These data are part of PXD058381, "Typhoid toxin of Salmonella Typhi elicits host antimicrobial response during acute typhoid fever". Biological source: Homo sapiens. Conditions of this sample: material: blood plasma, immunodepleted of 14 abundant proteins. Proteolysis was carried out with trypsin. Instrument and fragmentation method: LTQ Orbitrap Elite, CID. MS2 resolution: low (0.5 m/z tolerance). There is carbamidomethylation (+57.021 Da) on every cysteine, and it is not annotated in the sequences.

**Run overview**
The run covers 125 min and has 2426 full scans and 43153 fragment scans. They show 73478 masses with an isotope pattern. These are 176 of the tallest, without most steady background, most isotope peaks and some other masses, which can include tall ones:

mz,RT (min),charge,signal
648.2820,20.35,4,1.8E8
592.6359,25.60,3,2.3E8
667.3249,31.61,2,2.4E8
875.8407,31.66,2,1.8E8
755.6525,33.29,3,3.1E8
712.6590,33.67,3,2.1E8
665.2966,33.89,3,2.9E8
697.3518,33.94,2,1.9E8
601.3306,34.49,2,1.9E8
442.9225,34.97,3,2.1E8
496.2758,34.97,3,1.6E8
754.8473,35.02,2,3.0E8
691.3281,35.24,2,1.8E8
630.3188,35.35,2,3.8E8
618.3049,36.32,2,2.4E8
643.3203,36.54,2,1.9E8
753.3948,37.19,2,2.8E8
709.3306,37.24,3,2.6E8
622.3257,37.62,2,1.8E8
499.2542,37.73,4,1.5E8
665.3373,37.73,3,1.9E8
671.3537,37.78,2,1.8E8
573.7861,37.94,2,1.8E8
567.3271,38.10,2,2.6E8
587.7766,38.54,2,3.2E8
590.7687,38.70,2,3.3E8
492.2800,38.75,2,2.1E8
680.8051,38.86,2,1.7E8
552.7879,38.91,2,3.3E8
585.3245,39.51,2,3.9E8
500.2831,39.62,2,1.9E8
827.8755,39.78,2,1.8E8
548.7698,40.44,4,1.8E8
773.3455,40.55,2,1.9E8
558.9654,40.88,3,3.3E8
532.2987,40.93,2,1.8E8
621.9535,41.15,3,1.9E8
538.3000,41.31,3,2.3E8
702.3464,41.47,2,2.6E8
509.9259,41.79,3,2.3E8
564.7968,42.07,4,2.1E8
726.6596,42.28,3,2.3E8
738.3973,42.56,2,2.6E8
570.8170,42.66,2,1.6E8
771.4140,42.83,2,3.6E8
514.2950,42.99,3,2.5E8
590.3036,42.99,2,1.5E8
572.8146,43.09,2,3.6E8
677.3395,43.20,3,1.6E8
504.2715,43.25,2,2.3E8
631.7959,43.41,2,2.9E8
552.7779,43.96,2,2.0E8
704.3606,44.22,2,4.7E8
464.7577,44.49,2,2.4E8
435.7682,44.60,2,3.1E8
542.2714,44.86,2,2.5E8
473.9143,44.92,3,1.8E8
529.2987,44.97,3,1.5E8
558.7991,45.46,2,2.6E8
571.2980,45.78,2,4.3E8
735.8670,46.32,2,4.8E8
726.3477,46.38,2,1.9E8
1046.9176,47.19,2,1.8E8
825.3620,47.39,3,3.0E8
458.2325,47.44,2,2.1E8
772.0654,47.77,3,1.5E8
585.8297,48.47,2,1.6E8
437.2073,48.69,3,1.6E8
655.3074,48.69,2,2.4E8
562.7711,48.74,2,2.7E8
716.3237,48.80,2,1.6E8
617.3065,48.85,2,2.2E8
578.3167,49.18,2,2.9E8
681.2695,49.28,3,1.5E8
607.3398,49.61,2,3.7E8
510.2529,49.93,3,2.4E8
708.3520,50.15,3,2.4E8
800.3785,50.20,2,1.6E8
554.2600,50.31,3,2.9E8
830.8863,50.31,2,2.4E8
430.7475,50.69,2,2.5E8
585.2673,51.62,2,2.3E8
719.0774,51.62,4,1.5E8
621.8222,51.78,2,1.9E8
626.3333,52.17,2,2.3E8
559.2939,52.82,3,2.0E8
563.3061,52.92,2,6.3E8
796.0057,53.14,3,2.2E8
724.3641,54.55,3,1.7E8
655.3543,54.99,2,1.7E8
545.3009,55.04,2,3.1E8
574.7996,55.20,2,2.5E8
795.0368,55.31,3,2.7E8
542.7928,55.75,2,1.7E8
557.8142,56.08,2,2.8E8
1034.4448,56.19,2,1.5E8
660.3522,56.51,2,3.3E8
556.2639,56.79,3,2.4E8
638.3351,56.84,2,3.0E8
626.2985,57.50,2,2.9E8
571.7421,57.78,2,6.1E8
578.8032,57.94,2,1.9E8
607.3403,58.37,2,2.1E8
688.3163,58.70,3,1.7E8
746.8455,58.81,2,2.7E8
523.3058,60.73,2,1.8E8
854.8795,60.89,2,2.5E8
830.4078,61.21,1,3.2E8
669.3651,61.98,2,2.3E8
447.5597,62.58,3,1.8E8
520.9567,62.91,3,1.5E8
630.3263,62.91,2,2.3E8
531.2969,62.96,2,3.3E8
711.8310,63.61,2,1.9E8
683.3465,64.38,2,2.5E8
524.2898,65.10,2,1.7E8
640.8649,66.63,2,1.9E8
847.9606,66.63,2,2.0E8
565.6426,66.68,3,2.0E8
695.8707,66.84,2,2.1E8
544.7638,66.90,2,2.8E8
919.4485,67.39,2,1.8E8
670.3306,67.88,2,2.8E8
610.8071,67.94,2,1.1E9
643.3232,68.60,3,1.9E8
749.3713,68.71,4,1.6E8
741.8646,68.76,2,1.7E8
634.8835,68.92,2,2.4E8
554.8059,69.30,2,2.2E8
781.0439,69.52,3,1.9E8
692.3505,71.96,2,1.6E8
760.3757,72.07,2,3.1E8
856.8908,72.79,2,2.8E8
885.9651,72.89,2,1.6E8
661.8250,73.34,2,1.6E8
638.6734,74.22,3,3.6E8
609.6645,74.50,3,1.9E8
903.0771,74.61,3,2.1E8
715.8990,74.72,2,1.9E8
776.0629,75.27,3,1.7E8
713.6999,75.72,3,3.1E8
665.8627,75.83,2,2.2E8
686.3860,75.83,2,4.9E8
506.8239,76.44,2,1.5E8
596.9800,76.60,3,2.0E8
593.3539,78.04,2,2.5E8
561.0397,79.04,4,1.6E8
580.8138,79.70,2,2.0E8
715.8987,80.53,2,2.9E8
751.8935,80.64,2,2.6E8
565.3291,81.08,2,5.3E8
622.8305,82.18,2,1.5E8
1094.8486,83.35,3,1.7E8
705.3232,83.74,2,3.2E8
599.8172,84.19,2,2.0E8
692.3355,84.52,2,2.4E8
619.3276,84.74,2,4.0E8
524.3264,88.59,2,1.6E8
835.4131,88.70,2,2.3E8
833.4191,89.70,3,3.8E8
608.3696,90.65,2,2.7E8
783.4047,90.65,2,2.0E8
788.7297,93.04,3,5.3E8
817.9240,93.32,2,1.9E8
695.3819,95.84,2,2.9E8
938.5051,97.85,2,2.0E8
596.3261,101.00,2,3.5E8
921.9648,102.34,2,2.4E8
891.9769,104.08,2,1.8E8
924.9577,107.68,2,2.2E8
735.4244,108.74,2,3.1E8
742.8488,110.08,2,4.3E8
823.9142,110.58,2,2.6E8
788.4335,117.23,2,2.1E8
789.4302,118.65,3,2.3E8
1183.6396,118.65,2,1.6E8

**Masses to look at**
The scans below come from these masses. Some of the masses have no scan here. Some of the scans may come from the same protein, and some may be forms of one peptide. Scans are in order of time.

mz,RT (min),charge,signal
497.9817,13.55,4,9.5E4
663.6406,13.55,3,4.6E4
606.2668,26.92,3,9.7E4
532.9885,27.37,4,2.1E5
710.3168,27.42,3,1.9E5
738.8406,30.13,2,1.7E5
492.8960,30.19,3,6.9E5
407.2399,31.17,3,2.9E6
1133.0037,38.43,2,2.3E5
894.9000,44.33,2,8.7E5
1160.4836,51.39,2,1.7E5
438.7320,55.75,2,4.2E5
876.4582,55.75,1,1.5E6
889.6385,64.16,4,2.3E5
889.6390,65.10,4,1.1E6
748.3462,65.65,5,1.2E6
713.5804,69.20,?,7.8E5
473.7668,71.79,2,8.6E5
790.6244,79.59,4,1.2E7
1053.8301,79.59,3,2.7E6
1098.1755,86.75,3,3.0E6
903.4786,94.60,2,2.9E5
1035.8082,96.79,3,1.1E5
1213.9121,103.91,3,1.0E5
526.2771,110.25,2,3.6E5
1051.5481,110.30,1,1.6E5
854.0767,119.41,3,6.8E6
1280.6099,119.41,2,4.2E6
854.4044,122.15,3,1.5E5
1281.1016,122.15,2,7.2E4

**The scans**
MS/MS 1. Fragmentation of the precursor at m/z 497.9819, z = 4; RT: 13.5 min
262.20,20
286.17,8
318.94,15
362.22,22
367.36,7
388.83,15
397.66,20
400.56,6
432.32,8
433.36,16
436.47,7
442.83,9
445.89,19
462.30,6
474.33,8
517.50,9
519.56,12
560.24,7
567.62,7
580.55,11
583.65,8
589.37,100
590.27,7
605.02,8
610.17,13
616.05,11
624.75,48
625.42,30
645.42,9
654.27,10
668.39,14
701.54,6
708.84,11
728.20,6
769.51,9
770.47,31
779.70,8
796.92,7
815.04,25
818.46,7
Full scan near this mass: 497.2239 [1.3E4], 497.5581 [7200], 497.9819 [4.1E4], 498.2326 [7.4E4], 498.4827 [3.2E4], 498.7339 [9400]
Peak assignments: 262.20 y2 +SR; 432.32 y4 +AV; 519.56 y5 +S; 769.51 y7 +SY; 589.37 y11^2+; 624.75 y12^2+ +A; 668.39 y13^2+ +S; 779.70 b16^2+; 815.04 b17^2+ +A; 580.55 y11-H2O^2+; 616.05 y12-H2O^2+; 770.47 b16-H2O^2+; 654.27 b7 or b14^2+
Putative IDs:
#1 GTEHASASAN(deam)GHVSYSAVSR [medium, 70%]
Protein: Isoform Beta of Poliovirus receptor (PVR, P15151-2) (or a close relative), if the peptide is right

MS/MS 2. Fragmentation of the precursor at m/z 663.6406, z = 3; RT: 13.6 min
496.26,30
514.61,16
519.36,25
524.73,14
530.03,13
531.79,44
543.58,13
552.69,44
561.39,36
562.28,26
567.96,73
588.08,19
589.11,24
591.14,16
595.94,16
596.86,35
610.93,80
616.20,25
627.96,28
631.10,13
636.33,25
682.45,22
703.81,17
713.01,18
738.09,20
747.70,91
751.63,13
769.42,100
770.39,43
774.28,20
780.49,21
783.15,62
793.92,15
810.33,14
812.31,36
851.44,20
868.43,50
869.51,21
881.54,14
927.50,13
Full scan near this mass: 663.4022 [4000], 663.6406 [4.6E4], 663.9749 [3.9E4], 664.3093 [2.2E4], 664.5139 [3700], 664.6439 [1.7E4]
Peak assignments: 519.36 y5; 682.45 y6 +Y; 769.42 y7 +S; 868.43 y8 +V; 531.79 y10^2+ +GH; 703.81 y14^2+; 747.70 y15^2+ +S; 783.15 y16^2+ +A; 567.96 y17^3+ +H; 496.26 b5; 812.31 b9; 927.50 b10 +N(deam); 561.39 b12^2+ +GH; 610.93 b13^2+ +V; 636.33 b7-H2O; 851.44 y17^2+ or y8-NH3; 770.39 y7 isotope; 869.51 y8 isotope
Putative IDs:
#1 GTEHASASAN(deam)GHVSYSAVSR [fairly high, 95%]
Protein: Isoform Beta of Poliovirus receptor (PVR, P15151-2) (or a close relative)

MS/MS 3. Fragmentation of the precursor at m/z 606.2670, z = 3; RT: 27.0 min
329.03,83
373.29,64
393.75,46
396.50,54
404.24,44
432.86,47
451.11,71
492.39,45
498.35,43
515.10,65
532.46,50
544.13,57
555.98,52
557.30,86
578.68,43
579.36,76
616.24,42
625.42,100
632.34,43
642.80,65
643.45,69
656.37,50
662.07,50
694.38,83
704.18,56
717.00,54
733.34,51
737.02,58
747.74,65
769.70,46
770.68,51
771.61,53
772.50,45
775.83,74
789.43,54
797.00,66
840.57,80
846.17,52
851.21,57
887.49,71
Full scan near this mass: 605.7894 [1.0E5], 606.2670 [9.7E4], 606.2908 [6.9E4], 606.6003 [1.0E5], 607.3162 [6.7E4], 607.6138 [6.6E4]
Peak assignments: 498.35 y3 +WHR; 656.37 y5 +GT; 771.61 y6 +D; 797.00 y13^2+; 840.57 y14^2+ +S; 643.45 b6
Putative IDs:
#1 HSFTAVCQDDGTWHR [high, 99%]
Protein: Complement C1r subcomponent (C1R, P00736)

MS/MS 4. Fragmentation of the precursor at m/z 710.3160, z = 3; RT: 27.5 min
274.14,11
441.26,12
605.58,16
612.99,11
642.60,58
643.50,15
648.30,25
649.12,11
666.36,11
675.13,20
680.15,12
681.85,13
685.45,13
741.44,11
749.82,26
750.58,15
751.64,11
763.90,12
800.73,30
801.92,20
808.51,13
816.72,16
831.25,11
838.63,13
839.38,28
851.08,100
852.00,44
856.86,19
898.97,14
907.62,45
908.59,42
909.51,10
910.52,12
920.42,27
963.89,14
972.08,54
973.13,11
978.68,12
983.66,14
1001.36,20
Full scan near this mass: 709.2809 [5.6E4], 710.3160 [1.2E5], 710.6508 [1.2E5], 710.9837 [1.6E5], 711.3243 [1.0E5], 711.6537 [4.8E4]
Peak assignments: 749.82 y11^2+; 800.73 y12^2+ +T; 851.08 y13^2+ +T; 907.62 y14^2+ +I; 605.58 y14^3+; 972.08 y15^2+ +E; 910.52 b15^2+
Putative IDs:
#1 GEEITTKPENMEHCYYK [high, 99%]
Protein: ADAM DEC1 (ADAMDEC1, O15204)

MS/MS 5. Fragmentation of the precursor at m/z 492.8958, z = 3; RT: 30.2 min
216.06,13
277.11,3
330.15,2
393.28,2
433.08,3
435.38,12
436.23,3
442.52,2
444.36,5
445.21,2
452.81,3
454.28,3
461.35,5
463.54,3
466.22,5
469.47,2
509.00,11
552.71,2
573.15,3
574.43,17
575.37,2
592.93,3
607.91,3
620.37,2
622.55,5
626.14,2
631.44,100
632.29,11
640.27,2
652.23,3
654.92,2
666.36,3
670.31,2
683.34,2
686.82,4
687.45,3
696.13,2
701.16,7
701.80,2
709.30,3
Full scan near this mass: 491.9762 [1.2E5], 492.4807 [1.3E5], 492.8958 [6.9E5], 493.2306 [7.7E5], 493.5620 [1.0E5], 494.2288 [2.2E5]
Peak assignments: 444.36 y4; 709.30 y7 +AGH; 435.38 y8^2+ +C; 509.00 y9^2+ +F; 574.43 y10^2+ +M; 631.44 y11^2+ +N; 216.06 b2 +SQ; 461.35 b4 +NM; 445.21 y4 isotope
Putative IDs:
#1 SQNMFCAGHPSLK [high, 99%]
Protein: Complement C1r subcomponent (C1R, P00736)

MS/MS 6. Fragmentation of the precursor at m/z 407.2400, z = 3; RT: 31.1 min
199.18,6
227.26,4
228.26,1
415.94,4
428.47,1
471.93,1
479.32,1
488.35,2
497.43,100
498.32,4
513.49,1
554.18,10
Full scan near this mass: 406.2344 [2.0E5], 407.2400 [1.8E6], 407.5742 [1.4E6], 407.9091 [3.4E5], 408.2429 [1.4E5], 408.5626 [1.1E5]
Peak assignments: 415.94 y7^2+; 497.43 y8^2+ +Y; 554.18 y9^2+ +L; 227.26 b2 +LL; 199.18 a2
Putative IDs:
#1 LLYERPTLSK [medium, 80%]
Protein: Biotinidase (BTD, P43251), if the peptide is right

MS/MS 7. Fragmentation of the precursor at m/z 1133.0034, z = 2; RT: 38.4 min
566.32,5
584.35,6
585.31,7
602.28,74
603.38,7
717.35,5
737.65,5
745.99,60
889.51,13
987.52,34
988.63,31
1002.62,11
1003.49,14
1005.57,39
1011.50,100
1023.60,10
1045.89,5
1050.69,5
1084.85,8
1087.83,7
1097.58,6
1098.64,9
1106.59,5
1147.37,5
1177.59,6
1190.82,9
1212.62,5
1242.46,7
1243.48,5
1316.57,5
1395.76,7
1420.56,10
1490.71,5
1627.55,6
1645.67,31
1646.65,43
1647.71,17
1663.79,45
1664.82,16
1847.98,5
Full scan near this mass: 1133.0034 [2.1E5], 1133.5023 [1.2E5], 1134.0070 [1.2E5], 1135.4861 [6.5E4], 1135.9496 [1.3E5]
Peak assignments: 602.28 y5; 717.35 y6 +D; 1190.82 y10; 1490.71 y14; 745.99 y14^2+; 1011.50 y19^2+; 1663.79 b16; 584.35 y5-H2O; 1002.62 y19-H2O^2+; 1664.82 b16 isotope
Putative IDs:
#1 QDACQGDSGGVFAVRDPNTDR [fairly high, 90%]
Protein: Complement C1r subcomponent (C1R, P00736)

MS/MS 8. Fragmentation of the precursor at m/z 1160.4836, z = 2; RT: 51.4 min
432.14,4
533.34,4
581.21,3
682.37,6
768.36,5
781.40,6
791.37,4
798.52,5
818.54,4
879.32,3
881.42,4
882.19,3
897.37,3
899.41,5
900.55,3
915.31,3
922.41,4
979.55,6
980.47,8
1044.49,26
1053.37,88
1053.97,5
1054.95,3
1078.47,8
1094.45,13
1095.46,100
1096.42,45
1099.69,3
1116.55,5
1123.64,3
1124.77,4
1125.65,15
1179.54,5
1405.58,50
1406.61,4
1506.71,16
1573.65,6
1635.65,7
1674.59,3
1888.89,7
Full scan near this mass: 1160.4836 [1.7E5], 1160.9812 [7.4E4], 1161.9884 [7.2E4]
Peak assignments: 432.14 y3 +PCR; 533.34 y4 +T; 791.37 y6 +EE; 922.41 y7 +M; 1179.54 y9 +QE; 1405.58 y11 +PE; 1506.71 y12 +T; 1635.65 y13 +E; 818.54 y13^2+; 1053.37 y17^2+; 915.31 b8; 1888.89 b16; 1044.49 y17-H2O^2+; 897.37 b8-H2O; 1123.64 b10-H2O; 1406.61 y11 isotope
Putative IDs:
#1 TLPEDEETPEQEMEETPCR [high, 99%]
Protein: Bone marrow proteoglycan (PRG2, P13727)

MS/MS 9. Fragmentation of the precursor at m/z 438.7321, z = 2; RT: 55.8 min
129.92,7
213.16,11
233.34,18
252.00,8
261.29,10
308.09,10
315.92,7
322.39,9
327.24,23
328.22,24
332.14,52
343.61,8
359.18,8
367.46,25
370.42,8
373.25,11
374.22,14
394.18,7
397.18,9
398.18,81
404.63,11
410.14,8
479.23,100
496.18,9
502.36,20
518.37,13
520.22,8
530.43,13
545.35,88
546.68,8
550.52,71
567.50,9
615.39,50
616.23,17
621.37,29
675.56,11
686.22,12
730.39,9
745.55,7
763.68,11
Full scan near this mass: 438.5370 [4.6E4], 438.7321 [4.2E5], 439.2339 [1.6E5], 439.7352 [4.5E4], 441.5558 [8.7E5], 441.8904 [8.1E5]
Peak assignments: 332.14 y3 +NAQ; 479.23 y4 +F; 550.52 y5 +A; 621.37 y6 +A; 327.24 b4; 398.18 b5 +A; 545.35 b6 +F; 730.39 b8 +NA
Putative IDs:
#1 AALAAFNAQ [fairly high, 95%]
Protein: Alpha-2-HS-glycoprotein (AHSG, P02765)

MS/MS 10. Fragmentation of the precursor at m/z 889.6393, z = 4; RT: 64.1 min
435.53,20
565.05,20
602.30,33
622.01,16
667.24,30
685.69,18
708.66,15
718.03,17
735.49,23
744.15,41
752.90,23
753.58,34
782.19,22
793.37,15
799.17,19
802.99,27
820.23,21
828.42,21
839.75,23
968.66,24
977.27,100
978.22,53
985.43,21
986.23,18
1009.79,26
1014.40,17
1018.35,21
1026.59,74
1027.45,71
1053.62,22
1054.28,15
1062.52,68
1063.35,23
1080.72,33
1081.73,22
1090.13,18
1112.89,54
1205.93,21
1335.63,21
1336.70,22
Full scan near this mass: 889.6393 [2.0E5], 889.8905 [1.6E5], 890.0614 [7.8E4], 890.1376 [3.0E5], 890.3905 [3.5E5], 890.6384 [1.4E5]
Peak assignments: 602.30 y6; 435.53 y9^2+ +PGI; 1080.72 y11 +PN; 753.58 y15^2+; 782.19 y16^2+ +G; 839.75 y17^2+ +N(deam); 977.27 y19^2+ +CD; 1026.59 y20^2+ +V; 1112.89 y22^2+ +TA; 1205.93 y24^2+ +GE; 667.24 b11^2+; 752.90 b13^2+ +TA; 1014.40 b8-NH3 or b28^3+; 1090.13 b20^2+ or y31^3+; 1081.73 y11 isotope
Putative IDs:
#1 QCRPN(deam)GMWDGETAVCDN(deam)GAGHCPNPGISLGAVR [medium, 70%]
#2 QCRPNGMWDGETAVCDN(deam)GAGHCPN(deam)PGISLGAVR [very low, 5%]
Positional isomers that this scan does not fully resolve.
Protein: Complement C2 (C2, P06681), if the peptide is right

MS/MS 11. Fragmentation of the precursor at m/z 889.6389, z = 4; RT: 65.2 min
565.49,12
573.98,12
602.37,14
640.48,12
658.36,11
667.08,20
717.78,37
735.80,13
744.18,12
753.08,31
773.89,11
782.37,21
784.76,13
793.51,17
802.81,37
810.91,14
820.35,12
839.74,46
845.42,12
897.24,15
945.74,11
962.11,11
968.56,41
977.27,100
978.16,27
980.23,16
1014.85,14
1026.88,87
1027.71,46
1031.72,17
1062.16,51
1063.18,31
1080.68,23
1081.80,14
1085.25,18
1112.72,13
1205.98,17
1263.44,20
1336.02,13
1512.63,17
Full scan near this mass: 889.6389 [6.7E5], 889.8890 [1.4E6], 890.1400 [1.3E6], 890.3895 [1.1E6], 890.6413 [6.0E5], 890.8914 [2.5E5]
Peak assignments: 602.37 y6; 1080.68 y11; 782.37 y16^2+; 839.74 y17^2+ +N(deam); 897.24 y18^2+ +D; 977.27 y19^2+ +C; 1026.88 y20^2+ +V; 1062.16 y21^2+ +A; 1112.72 y22^2+ +T; 1205.98 y24^2+ +GE; 1263.44 y25^2+ +D; 845.42 b7; 573.98 b9^2+ +WD; 667.08 b11^2+ +GE; 753.08 b13^2+ +TA; 802.81 b14^2+ +V; 1081.80 y11 isotope
Putative IDs:
#1 QCRPN(deam)GMWDGETAVCDN(deam)GAGHCPNPGISLGAVR [medium, 65%]
#2 QCRPN(deam)GMWDGETAVCDNGAGHCPN(deam)PGISLGAVR [very low, 5%]
#3 Q(deam)CRPNGMWDGETAVCDN(deam)GAGHCPNPGISLGAVR [very low, 5%]
Positional isomers that this scan does not fully resolve.
Protein: Complement C2 (C2, P06681), if the peptide is right

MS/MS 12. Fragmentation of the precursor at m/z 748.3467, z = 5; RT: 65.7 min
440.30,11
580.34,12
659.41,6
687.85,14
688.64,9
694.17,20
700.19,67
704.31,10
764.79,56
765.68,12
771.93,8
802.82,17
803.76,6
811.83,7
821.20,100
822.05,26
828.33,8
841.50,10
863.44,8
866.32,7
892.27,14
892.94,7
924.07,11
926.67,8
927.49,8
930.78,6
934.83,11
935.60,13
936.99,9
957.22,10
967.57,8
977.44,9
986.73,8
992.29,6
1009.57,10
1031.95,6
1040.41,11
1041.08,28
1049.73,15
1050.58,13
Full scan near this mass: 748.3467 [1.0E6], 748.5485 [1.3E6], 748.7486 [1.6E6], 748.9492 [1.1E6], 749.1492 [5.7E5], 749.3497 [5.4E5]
Peak assignments: 704.31 y7; 700.19 y19^3+; 841.50 b8; 659.41 b13^2+; 764.79 b15^2+ +PL; 821.20 b16^2+ +L; 1049.73 y19^2+ or b20-H2O^2+
Putative IDs:
#1 DHSHGPPLPQGPPPLLPMSCSSCQHATFGTN(deam)GAQR [medium, 80%]
#2 DHSHGPPLPQGPPPLLPMSCSSCQHATFGTNGAQ(deam)R [very low, 5%]
Positional isomers that this scan does not fully resolve.
Protein: Histidine-rich glycoprotein (HRG, P04196)

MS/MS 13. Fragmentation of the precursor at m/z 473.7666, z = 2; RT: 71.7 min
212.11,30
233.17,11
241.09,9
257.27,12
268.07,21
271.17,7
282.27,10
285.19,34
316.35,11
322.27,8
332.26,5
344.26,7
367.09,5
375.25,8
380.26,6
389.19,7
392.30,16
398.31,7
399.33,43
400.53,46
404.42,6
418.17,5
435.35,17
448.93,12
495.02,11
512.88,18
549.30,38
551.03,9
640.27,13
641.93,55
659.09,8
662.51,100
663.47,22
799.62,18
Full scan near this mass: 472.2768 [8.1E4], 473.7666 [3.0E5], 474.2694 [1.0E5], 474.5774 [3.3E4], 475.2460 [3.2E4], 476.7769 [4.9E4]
Peak assignments: 322.27 y2 +FR; 435.35 y3 +L; 549.30 y4 +N; 662.51 y5 +I; 799.62 y6 +H; 400.53 y6^2+; 285.19 b2 +FH; 398.31 b3 +I; 380.26 b3-H2O; 257.27 a2; 663.47 y5 isotope
Putative IDs:
#1 FHINLFR [high, 99%]
Protein: Complement C2 (C2, P06681)

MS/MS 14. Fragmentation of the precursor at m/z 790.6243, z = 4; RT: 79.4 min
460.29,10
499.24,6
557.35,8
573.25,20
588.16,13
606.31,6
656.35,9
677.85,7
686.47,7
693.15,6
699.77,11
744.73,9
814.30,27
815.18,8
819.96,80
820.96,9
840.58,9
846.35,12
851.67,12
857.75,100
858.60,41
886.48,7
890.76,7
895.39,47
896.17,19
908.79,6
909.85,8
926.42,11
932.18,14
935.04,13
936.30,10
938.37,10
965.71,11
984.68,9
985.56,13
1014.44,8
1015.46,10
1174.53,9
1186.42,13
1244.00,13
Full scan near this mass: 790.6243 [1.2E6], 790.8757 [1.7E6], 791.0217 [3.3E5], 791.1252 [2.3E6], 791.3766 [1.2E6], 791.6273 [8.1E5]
Peak assignments: 656.35 y5; 886.48 y7 +DD; 1014.44 y8 +Q; 1174.53 y9 +C; 840.58 y14^2+; 606.31 y15^3+ +H; 965.71 y16^2+ +L; 1015.46 y17^2+ +V; 819.96 y21^3+; 895.39 y23^3+ +LI; 573.25 b5-NH3; 686.47 b6-NH3; 985.56 b9-H2O; 935.04 b17-H2O^2+; 984.68 b18-H2O^2+; 857.75 b15^2+ or y22^3+
Putative IDs:
#1 QGYQLIEGNQVLHSFTAVCQDDGTWHR [fairly high, 90%]
Protein: Complement C1r subcomponent (C1R, P00736)

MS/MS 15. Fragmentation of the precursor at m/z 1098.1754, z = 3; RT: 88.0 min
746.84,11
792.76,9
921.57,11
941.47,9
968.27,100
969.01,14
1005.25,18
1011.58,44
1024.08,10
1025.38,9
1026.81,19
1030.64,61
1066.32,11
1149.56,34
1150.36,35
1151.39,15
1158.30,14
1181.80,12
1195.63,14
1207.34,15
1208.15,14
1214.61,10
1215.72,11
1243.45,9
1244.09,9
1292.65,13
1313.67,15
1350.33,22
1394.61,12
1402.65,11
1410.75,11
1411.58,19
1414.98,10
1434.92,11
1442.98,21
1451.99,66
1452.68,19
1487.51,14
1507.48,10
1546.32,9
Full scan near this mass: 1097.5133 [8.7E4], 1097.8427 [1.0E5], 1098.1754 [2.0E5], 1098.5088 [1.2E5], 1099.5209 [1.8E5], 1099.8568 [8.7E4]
Peak assignments: 1150.36 y10; 1313.67 y11 +Y; 1410.75 y12 +P; 1158.30 y19^2+; 1215.72 y20^2+ +D; 1011.58 y25^3+; 792.76 b13^2+; 941.47 b15^2+ +HC; 1487.51 b24^2+; 1451.99 y24^2+ or b23^2+; 1151.39 y10 isotope
Putative IDs:
#1 FLEPFDIDDHQQVHCPYDQLQIYAN(deam)GK at M+1 [very low, 25%]
Protein: Complement C1r subcomponent (C1R, P00736), if the peptide is right

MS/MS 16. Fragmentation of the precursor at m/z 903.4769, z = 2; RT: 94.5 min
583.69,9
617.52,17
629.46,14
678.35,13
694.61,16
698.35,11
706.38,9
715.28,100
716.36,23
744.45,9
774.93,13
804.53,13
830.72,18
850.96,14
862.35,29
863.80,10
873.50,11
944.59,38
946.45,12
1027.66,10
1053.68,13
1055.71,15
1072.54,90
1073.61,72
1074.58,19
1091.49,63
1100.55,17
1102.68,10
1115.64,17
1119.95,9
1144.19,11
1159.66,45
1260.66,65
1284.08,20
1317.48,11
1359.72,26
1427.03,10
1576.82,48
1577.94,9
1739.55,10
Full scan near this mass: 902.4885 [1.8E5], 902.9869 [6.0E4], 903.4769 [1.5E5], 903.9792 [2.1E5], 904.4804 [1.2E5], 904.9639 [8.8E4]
Peak assignments: 715.28 y6; 862.35 y7 +F; 1072.54 y9 +PL; 1159.66 y10 +S; 1260.66 y11 +T; 1359.72 y12 +V; 944.59 b9; 1091.49 b10 +F; 1576.82 b14; 698.35 y6-NH3; 629.46 b6-H2O; 706.38 a7; 1073.61 y9 isotope; 1577.94 b14 isotope
Putative IDs:
#1 LFGEVTSPLFPKPYPN [high, 99%]
Protein: Complement C1r subcomponent (C1R, P00736)

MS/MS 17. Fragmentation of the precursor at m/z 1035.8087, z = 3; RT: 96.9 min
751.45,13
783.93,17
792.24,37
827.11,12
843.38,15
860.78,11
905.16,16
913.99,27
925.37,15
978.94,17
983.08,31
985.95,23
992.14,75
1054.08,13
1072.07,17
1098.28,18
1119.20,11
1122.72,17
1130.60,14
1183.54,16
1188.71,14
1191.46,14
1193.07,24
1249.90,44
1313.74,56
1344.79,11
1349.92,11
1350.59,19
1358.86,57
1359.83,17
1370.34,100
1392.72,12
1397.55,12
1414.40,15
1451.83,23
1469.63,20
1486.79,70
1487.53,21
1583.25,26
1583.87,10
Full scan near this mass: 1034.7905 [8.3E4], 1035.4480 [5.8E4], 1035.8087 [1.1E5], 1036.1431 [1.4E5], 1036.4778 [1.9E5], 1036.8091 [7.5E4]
Peak assignments: 1122.72 y18^2+; 1358.86 y22^2+; 1193.07 b19^2+; 1249.90 b20^2+ +L; 1313.74 b21^2+ +Q; 1370.34 b22^2+ +I; 913.99 b22^3+; 1451.83 b23^2+ +Y; 1487.53 b24^2+ +A; 992.14 b24^3+; 783.93 b13-H2O^2+
Putative IDs:
#1 FLEPFDIDDHQQVHCPYDQLQIYAN [fairly high, 90%]
Protein: Complement C1r subcomponent (C1R, P00736)

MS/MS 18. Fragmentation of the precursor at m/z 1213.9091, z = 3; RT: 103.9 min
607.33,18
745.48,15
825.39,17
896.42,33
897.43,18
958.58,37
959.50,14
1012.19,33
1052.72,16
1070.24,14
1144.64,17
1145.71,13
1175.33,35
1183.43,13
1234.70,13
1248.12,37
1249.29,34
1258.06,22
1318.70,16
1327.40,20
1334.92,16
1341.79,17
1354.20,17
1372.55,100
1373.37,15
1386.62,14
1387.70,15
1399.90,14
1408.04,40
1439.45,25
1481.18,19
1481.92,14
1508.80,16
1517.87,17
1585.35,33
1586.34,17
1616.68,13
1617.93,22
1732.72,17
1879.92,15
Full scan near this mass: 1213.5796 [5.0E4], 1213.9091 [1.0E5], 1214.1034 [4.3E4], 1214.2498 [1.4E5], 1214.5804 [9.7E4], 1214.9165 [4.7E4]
Peak assignments: 745.48 y7; 959.50 y9 +TL; 1387.70 y12 +ELW; 1617.93 y14 +DD; 1732.72 y15 +D; 1879.92 y16 +F; 1052.72 y18^2+ +SH; 1372.55 y26^2+; 1408.04 y27^2+ +A; 1481.92 y28^2+ +F; 607.33 b6; 825.39 b8 +AF; 896.42 b9 +A; 1012.19 b21^2+; 1248.12 b25^2+; 897.43 b9 isotope
Putative IDs:
#1 DGLLAHAFAPGTGVGGDSHFDDDELWTLGEGQ(deam)VVR [medium, 70%]
#2 DGLLAHAFAPGTGVGGDSHFDDDELWTLGEGQVVR at M+1 [very low, 10%]
Either deamidation, or the instrument picked a heavier isotope.
Protein: 72 kDa type IV collagenase (MMP2, P08253), if the peptide is right

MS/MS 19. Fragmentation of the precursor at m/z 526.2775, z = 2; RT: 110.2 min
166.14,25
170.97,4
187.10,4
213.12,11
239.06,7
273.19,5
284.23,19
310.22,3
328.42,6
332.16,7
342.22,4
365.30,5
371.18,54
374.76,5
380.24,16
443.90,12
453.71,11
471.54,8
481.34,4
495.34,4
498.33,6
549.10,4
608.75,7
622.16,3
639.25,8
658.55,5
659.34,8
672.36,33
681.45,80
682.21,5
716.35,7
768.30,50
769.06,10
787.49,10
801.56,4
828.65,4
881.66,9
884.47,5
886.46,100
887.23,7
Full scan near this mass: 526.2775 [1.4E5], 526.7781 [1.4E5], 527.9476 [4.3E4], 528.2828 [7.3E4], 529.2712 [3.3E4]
Peak assignments: 166.14 y1 +F; 380.24 y3 +DV; 681.45 y6 +PGF; 768.30 y7 +S; 881.66 y8 +I; 284.23 b3 +AVI; 371.18 b4 +S; 672.36 b7 +PGF; 787.49 b8 +D; 886.46 b9 +V
Putative IDs:
#1 AVISPGFDVF [high, 99%]
Protein: Complement C2 (C2, P06681)

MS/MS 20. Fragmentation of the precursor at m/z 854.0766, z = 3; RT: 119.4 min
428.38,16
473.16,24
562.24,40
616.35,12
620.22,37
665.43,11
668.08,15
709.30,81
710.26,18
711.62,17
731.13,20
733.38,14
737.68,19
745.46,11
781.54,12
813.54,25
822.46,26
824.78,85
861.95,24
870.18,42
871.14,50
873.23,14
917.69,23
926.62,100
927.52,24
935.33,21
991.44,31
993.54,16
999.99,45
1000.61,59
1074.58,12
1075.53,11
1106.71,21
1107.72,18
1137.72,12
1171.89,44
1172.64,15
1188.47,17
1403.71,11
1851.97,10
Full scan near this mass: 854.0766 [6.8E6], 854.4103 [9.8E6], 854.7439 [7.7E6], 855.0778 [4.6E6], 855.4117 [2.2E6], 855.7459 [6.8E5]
Peak assignments: 562.24 y5; 709.30 y6 +F; 822.46 y7 +L; 935.33 y8 +L; 428.38 b4; 616.35 b6 +GM; 745.46 b7 +E; 873.23 b9 +GA; 1074.58 b11 +NS; 668.08 b13^2+ +IF; 711.62 b14^2+ +S; 813.54 b16^2+ +GF; 870.18 b17^2+ +L; 1851.97 b18 +L; 926.62 b18^2+; 999.99 b19^2+ +F; 1171.89 b22^2+ +PDM; 1403.71 b14-H2O; 731.13 b15-H2O^2+; 917.69 b18-H2O^2+; 991.44 b19-H2O^2+; 710.26 y6 isotope
Putative IDs:
#1 NSLLGMEGANSIFSGFLLFPDMEA [fairly high, 90%]
Protein: Complement C1q subcomponent subunit B (C1QB, P02746)

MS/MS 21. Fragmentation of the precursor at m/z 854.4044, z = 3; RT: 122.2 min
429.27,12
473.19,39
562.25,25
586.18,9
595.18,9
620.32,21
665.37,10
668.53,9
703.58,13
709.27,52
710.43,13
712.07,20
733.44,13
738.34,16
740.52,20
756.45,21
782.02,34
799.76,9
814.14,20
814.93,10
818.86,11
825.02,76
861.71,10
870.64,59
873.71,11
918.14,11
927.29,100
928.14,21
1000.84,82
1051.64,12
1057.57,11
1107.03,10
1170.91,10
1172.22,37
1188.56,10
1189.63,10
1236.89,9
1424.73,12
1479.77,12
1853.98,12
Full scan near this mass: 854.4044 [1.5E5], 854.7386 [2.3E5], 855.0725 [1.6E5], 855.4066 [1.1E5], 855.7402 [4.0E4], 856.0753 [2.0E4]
Peak assignments: 562.25 y5; 709.27 y6 +F; 429.27 b4; 1188.56 b12; 595.18 b12^2+; 668.53 b13^2+ +F; 712.07 b14^2+ +S; 1479.77 b15 +G; 740.52 b15^2+; 814.14 b16^2+ +F; 870.64 b17^2+ +L; 927.29 b18^2+ +L; 1000.84 b19^2+ +F; 1107.03 b21^2+ +PD; 1172.22 b22^2+ +M; 1236.89 b23^2+ +E; 1057.57 b11-H2O; 861.71 b17-H2O^2+; 918.14 b18-H2O^2+; 710.43 y6 isotope
Putative IDs:
#1 N(deam)SLLGMEGANSIFSGFLLFPDMEA [very low, 30%]
#2 NSLLGMEGAN(deam)SIFSGFLLFPDMEA [very low, 25%]
Positional isomers that this scan does not fully resolve.
Protein: Complement C1q subcomponent subunit B (C1QB, P02746), if the peptide is right

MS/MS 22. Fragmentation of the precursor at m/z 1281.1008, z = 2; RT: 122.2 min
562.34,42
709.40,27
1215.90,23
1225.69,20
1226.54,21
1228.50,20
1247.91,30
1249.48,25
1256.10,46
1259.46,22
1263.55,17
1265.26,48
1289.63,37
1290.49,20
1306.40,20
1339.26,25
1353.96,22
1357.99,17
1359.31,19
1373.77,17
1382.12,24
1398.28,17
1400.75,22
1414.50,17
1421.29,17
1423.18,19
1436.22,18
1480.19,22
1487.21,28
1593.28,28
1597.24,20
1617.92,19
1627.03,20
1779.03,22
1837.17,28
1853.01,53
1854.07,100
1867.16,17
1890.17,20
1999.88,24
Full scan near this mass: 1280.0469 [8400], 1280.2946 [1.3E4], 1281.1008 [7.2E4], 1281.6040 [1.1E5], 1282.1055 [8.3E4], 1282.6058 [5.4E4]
Peak assignments: 562.34 y5; 709.40 y6 +F; 1226.54 y11; 1373.77 y12 +F; 1627.03 b16; 1853.01 b18 +LL; 1999.88 b19 +F
Putative IDs:
#1 NSLLGMEGAN(deam)SIFSGFLLFPDMEA [low, 40%]
#2 N(deam)SLLGMEGANSIFSGFLLFPDMEA [very low, 30%]
Positional isomers that this scan does not fully resolve.
Protein: Complement C1q subcomponent subunit B (C1QB, P02746), if the peptide is right

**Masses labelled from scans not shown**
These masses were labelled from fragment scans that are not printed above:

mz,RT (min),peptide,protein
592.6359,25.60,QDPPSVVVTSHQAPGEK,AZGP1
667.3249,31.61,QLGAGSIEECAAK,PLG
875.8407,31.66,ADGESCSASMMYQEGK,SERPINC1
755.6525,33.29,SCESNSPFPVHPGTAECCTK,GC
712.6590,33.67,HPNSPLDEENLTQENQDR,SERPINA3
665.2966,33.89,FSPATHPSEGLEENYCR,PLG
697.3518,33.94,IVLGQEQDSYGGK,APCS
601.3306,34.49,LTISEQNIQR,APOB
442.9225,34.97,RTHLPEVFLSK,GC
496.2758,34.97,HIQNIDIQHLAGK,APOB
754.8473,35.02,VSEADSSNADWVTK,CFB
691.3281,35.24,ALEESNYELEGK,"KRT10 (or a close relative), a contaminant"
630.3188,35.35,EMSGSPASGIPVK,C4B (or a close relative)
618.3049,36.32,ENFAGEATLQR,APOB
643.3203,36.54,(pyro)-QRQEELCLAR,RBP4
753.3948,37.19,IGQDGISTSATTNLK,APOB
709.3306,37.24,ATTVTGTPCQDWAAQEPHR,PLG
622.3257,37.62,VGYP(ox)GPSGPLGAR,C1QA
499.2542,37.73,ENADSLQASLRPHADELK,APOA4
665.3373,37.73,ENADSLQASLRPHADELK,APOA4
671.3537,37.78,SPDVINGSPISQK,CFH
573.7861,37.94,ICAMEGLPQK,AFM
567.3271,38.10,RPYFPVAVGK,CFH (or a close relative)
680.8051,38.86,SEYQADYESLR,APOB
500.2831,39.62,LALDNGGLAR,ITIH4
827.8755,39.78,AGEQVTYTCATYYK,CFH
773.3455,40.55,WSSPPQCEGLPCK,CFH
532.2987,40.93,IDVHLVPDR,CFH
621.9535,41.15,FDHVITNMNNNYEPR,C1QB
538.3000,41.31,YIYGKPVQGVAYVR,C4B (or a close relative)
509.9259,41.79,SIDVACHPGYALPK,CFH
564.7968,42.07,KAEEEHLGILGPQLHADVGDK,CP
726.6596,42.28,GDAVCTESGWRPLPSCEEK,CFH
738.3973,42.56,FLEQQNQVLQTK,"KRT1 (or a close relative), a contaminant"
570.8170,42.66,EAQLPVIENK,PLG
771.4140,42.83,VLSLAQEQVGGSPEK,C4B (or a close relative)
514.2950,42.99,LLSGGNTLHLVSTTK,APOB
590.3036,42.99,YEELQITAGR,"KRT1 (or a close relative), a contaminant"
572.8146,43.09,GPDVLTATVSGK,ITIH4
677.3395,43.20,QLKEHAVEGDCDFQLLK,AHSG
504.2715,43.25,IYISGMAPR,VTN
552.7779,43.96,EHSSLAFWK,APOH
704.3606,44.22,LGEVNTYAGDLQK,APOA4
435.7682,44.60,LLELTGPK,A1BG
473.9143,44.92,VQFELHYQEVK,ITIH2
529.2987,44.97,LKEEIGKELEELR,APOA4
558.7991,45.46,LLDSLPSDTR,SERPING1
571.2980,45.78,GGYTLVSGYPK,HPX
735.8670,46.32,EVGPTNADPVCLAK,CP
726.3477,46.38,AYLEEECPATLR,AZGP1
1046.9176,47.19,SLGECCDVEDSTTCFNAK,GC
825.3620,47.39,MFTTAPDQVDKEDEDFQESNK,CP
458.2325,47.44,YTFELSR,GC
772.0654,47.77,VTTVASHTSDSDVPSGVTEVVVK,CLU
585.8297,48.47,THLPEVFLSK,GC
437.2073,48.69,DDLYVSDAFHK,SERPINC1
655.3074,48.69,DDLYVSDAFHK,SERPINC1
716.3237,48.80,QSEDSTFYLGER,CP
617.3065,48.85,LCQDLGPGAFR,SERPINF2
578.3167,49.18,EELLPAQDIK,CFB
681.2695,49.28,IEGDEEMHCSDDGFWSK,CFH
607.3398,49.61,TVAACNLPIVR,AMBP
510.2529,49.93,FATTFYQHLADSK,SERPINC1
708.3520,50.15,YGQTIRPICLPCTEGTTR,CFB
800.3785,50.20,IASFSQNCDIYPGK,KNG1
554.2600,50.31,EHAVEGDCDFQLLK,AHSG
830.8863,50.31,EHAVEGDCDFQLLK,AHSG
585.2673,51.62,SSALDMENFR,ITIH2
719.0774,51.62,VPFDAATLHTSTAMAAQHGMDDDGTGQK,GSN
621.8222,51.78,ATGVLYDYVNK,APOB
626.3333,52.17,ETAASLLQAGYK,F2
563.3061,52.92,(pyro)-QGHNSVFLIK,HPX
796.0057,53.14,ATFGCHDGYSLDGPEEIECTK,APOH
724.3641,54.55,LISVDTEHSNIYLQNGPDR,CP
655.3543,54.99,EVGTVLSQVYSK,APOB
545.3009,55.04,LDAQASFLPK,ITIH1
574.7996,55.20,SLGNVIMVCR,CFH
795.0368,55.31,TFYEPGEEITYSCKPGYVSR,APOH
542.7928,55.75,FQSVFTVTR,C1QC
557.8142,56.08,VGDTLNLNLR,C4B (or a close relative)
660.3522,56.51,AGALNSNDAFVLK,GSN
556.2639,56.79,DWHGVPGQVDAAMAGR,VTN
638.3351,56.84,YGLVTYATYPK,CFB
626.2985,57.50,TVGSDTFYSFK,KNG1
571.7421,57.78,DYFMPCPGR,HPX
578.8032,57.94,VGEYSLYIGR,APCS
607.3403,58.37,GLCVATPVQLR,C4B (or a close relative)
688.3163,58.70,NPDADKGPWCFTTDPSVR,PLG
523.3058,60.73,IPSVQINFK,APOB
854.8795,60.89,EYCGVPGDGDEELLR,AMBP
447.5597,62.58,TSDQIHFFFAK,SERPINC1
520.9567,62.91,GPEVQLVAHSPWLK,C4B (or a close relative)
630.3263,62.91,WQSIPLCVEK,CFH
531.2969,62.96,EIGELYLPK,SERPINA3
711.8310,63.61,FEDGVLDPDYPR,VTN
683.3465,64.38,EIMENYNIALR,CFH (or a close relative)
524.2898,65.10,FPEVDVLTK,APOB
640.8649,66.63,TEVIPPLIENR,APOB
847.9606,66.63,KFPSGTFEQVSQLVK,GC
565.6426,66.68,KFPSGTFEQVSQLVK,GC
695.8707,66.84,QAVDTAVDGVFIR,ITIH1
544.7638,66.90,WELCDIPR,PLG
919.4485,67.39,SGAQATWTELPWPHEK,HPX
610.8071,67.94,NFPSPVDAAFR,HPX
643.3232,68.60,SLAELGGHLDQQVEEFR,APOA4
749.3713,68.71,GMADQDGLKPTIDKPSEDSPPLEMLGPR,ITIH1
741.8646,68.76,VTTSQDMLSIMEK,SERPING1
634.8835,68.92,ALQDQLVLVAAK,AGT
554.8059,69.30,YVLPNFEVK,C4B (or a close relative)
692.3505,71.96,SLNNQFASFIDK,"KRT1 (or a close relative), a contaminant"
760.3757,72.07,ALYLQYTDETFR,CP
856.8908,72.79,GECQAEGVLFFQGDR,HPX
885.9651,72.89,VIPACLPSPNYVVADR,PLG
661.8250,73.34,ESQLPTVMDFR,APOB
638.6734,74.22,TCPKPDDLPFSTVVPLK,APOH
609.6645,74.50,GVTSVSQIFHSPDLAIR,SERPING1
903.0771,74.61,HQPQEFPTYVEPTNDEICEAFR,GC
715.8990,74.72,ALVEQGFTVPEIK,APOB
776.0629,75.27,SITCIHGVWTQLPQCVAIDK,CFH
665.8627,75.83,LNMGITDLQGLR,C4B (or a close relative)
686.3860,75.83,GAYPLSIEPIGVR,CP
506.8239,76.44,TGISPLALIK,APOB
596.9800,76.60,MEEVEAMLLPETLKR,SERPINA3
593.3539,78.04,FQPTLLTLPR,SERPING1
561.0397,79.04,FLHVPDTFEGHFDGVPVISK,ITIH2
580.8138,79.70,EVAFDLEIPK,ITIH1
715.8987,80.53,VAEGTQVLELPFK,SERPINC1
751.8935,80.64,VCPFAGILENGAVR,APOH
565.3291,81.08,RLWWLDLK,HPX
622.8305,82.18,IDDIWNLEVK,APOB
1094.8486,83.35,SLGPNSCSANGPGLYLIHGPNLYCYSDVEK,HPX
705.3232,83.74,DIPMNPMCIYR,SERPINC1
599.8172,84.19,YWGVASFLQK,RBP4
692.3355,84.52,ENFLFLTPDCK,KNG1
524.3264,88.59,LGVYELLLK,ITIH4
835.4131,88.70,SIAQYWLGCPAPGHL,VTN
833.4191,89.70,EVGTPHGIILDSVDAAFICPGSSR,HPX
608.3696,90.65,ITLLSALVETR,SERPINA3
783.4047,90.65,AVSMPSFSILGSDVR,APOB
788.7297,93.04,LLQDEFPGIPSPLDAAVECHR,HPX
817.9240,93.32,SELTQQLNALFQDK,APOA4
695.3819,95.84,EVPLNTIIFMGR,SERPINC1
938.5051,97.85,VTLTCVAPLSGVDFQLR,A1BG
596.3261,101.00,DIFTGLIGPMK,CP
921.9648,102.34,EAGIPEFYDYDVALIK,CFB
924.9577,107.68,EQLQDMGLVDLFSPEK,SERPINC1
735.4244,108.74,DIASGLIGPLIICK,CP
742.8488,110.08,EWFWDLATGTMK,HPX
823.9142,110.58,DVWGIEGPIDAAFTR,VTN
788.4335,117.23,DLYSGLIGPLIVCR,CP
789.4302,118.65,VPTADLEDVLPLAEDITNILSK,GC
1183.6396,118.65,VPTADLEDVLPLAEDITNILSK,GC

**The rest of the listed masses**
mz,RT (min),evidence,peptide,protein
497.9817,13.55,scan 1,GTEHASASAN(deam)GHVSYSAVSR (uncertain),"PVR (or a close relative), if the peptide is right"
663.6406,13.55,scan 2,GTEHASASAN(deam)GHVSYSAVSR,PVR (or a close relative)
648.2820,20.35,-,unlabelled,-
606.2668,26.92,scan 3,HSFTAVCQDDGTWHR,C1R
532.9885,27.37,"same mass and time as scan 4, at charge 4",GEEITTKPENMEHCYYK,ADAMDEC1
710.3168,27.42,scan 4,GEEITTKPENMEHCYYK,ADAMDEC1
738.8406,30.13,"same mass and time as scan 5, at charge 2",SQNMFCAGHPSLK,C1R
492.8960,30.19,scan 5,SQNMFCAGHPSLK,C1R
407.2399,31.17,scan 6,LLYERPTLSK (uncertain),"BTD, if the peptide is right"
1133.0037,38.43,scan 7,QDACQGDSGGVFAVRDPNTDR,C1R
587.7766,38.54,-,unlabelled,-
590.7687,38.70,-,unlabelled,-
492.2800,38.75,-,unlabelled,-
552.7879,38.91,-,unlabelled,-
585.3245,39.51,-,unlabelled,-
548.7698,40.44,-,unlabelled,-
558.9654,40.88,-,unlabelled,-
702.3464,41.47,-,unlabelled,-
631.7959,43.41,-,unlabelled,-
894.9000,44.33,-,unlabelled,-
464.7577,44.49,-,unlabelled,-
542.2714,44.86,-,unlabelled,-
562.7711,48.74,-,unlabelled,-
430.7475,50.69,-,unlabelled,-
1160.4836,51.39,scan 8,TLPEDEETPEQEMEETPCR,PRG2
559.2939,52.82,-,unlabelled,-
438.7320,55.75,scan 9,AALAAFNAQ,AHSG
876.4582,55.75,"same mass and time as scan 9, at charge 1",AALAAFNAQ,AHSG
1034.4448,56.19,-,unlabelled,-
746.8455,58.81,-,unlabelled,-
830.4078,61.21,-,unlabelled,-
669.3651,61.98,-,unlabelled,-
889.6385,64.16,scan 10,QCRPN(deam)GMWDGETAVCDN(deam)GAGHCPNPGISLGAVR (uncertain),"C2, if the peptide is right"
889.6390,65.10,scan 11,QCRPN(deam)GMWDGETAVCDN(deam)GAGHCPNPGISLGAVR (uncertain),"C2, if the peptide is right"
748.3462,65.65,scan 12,DHSHGPPLPQGPPPLLPMSCSSCQHATFGTN(deam)GAQR (site uncertain),HRG
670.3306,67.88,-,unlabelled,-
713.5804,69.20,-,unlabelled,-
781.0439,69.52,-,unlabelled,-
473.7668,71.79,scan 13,FHINLFR,C2
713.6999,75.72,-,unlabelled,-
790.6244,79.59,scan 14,QGYQLIEGNQVLHSFTAVCQDDGTWHR,C1R
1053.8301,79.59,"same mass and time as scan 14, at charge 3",QGYQLIEGNQVLHSFTAVCQDDGTWHR,C1R
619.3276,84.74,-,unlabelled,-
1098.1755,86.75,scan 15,FLEPFDIDDHQQVHCPYDQLQIYAN(deam)GK at M+1 (only a guess),"C1R, if the peptide is right"
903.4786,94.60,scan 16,LFGEVTSPLFPKPYPN,C1R
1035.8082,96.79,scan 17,FLEPFDIDDHQQVHCPYDQLQIYAN,C1R
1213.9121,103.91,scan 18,DGLLAHAFAPGTGVGGDSHFDDDELWTLGEGQ(deam)VVR (uncertain),"MMP2, if the peptide is right"
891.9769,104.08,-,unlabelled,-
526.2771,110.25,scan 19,AVISPGFDVF,C2
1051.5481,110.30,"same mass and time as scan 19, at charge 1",AVISPGFDVF,C2
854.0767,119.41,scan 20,NSLLGMEGANSIFSGFLLFPDMEA,C1QB
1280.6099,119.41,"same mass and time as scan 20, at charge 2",NSLLGMEGANSIFSGFLLFPDMEA,C1QB
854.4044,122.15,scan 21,N(deam)SLLGMEGANSIFSGFLLFPDMEA (only a guess),"C1QB, if the peptide is right"
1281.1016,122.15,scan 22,NSLLGMEGAN(deam)SIFSGFLLFPDMEA (only a guess),"C1QB, if the peptide is right"

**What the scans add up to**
- Scans 3, 5, 7, 14, 16 and 17: 6 peptides of Complement C1r subcomponent (C1R, P00736). These scans cover residues 25-40, 236-260, 340-366 and 634-667 of its 705 residues. Scan 15 may belong here too.
- Scans 13 and 19: 2 peptides of Complement C2 (C2, P06681). These scans cover residues 538-547 and 728-734 of its 752 residues. Scans 10 and 11 may belong here too.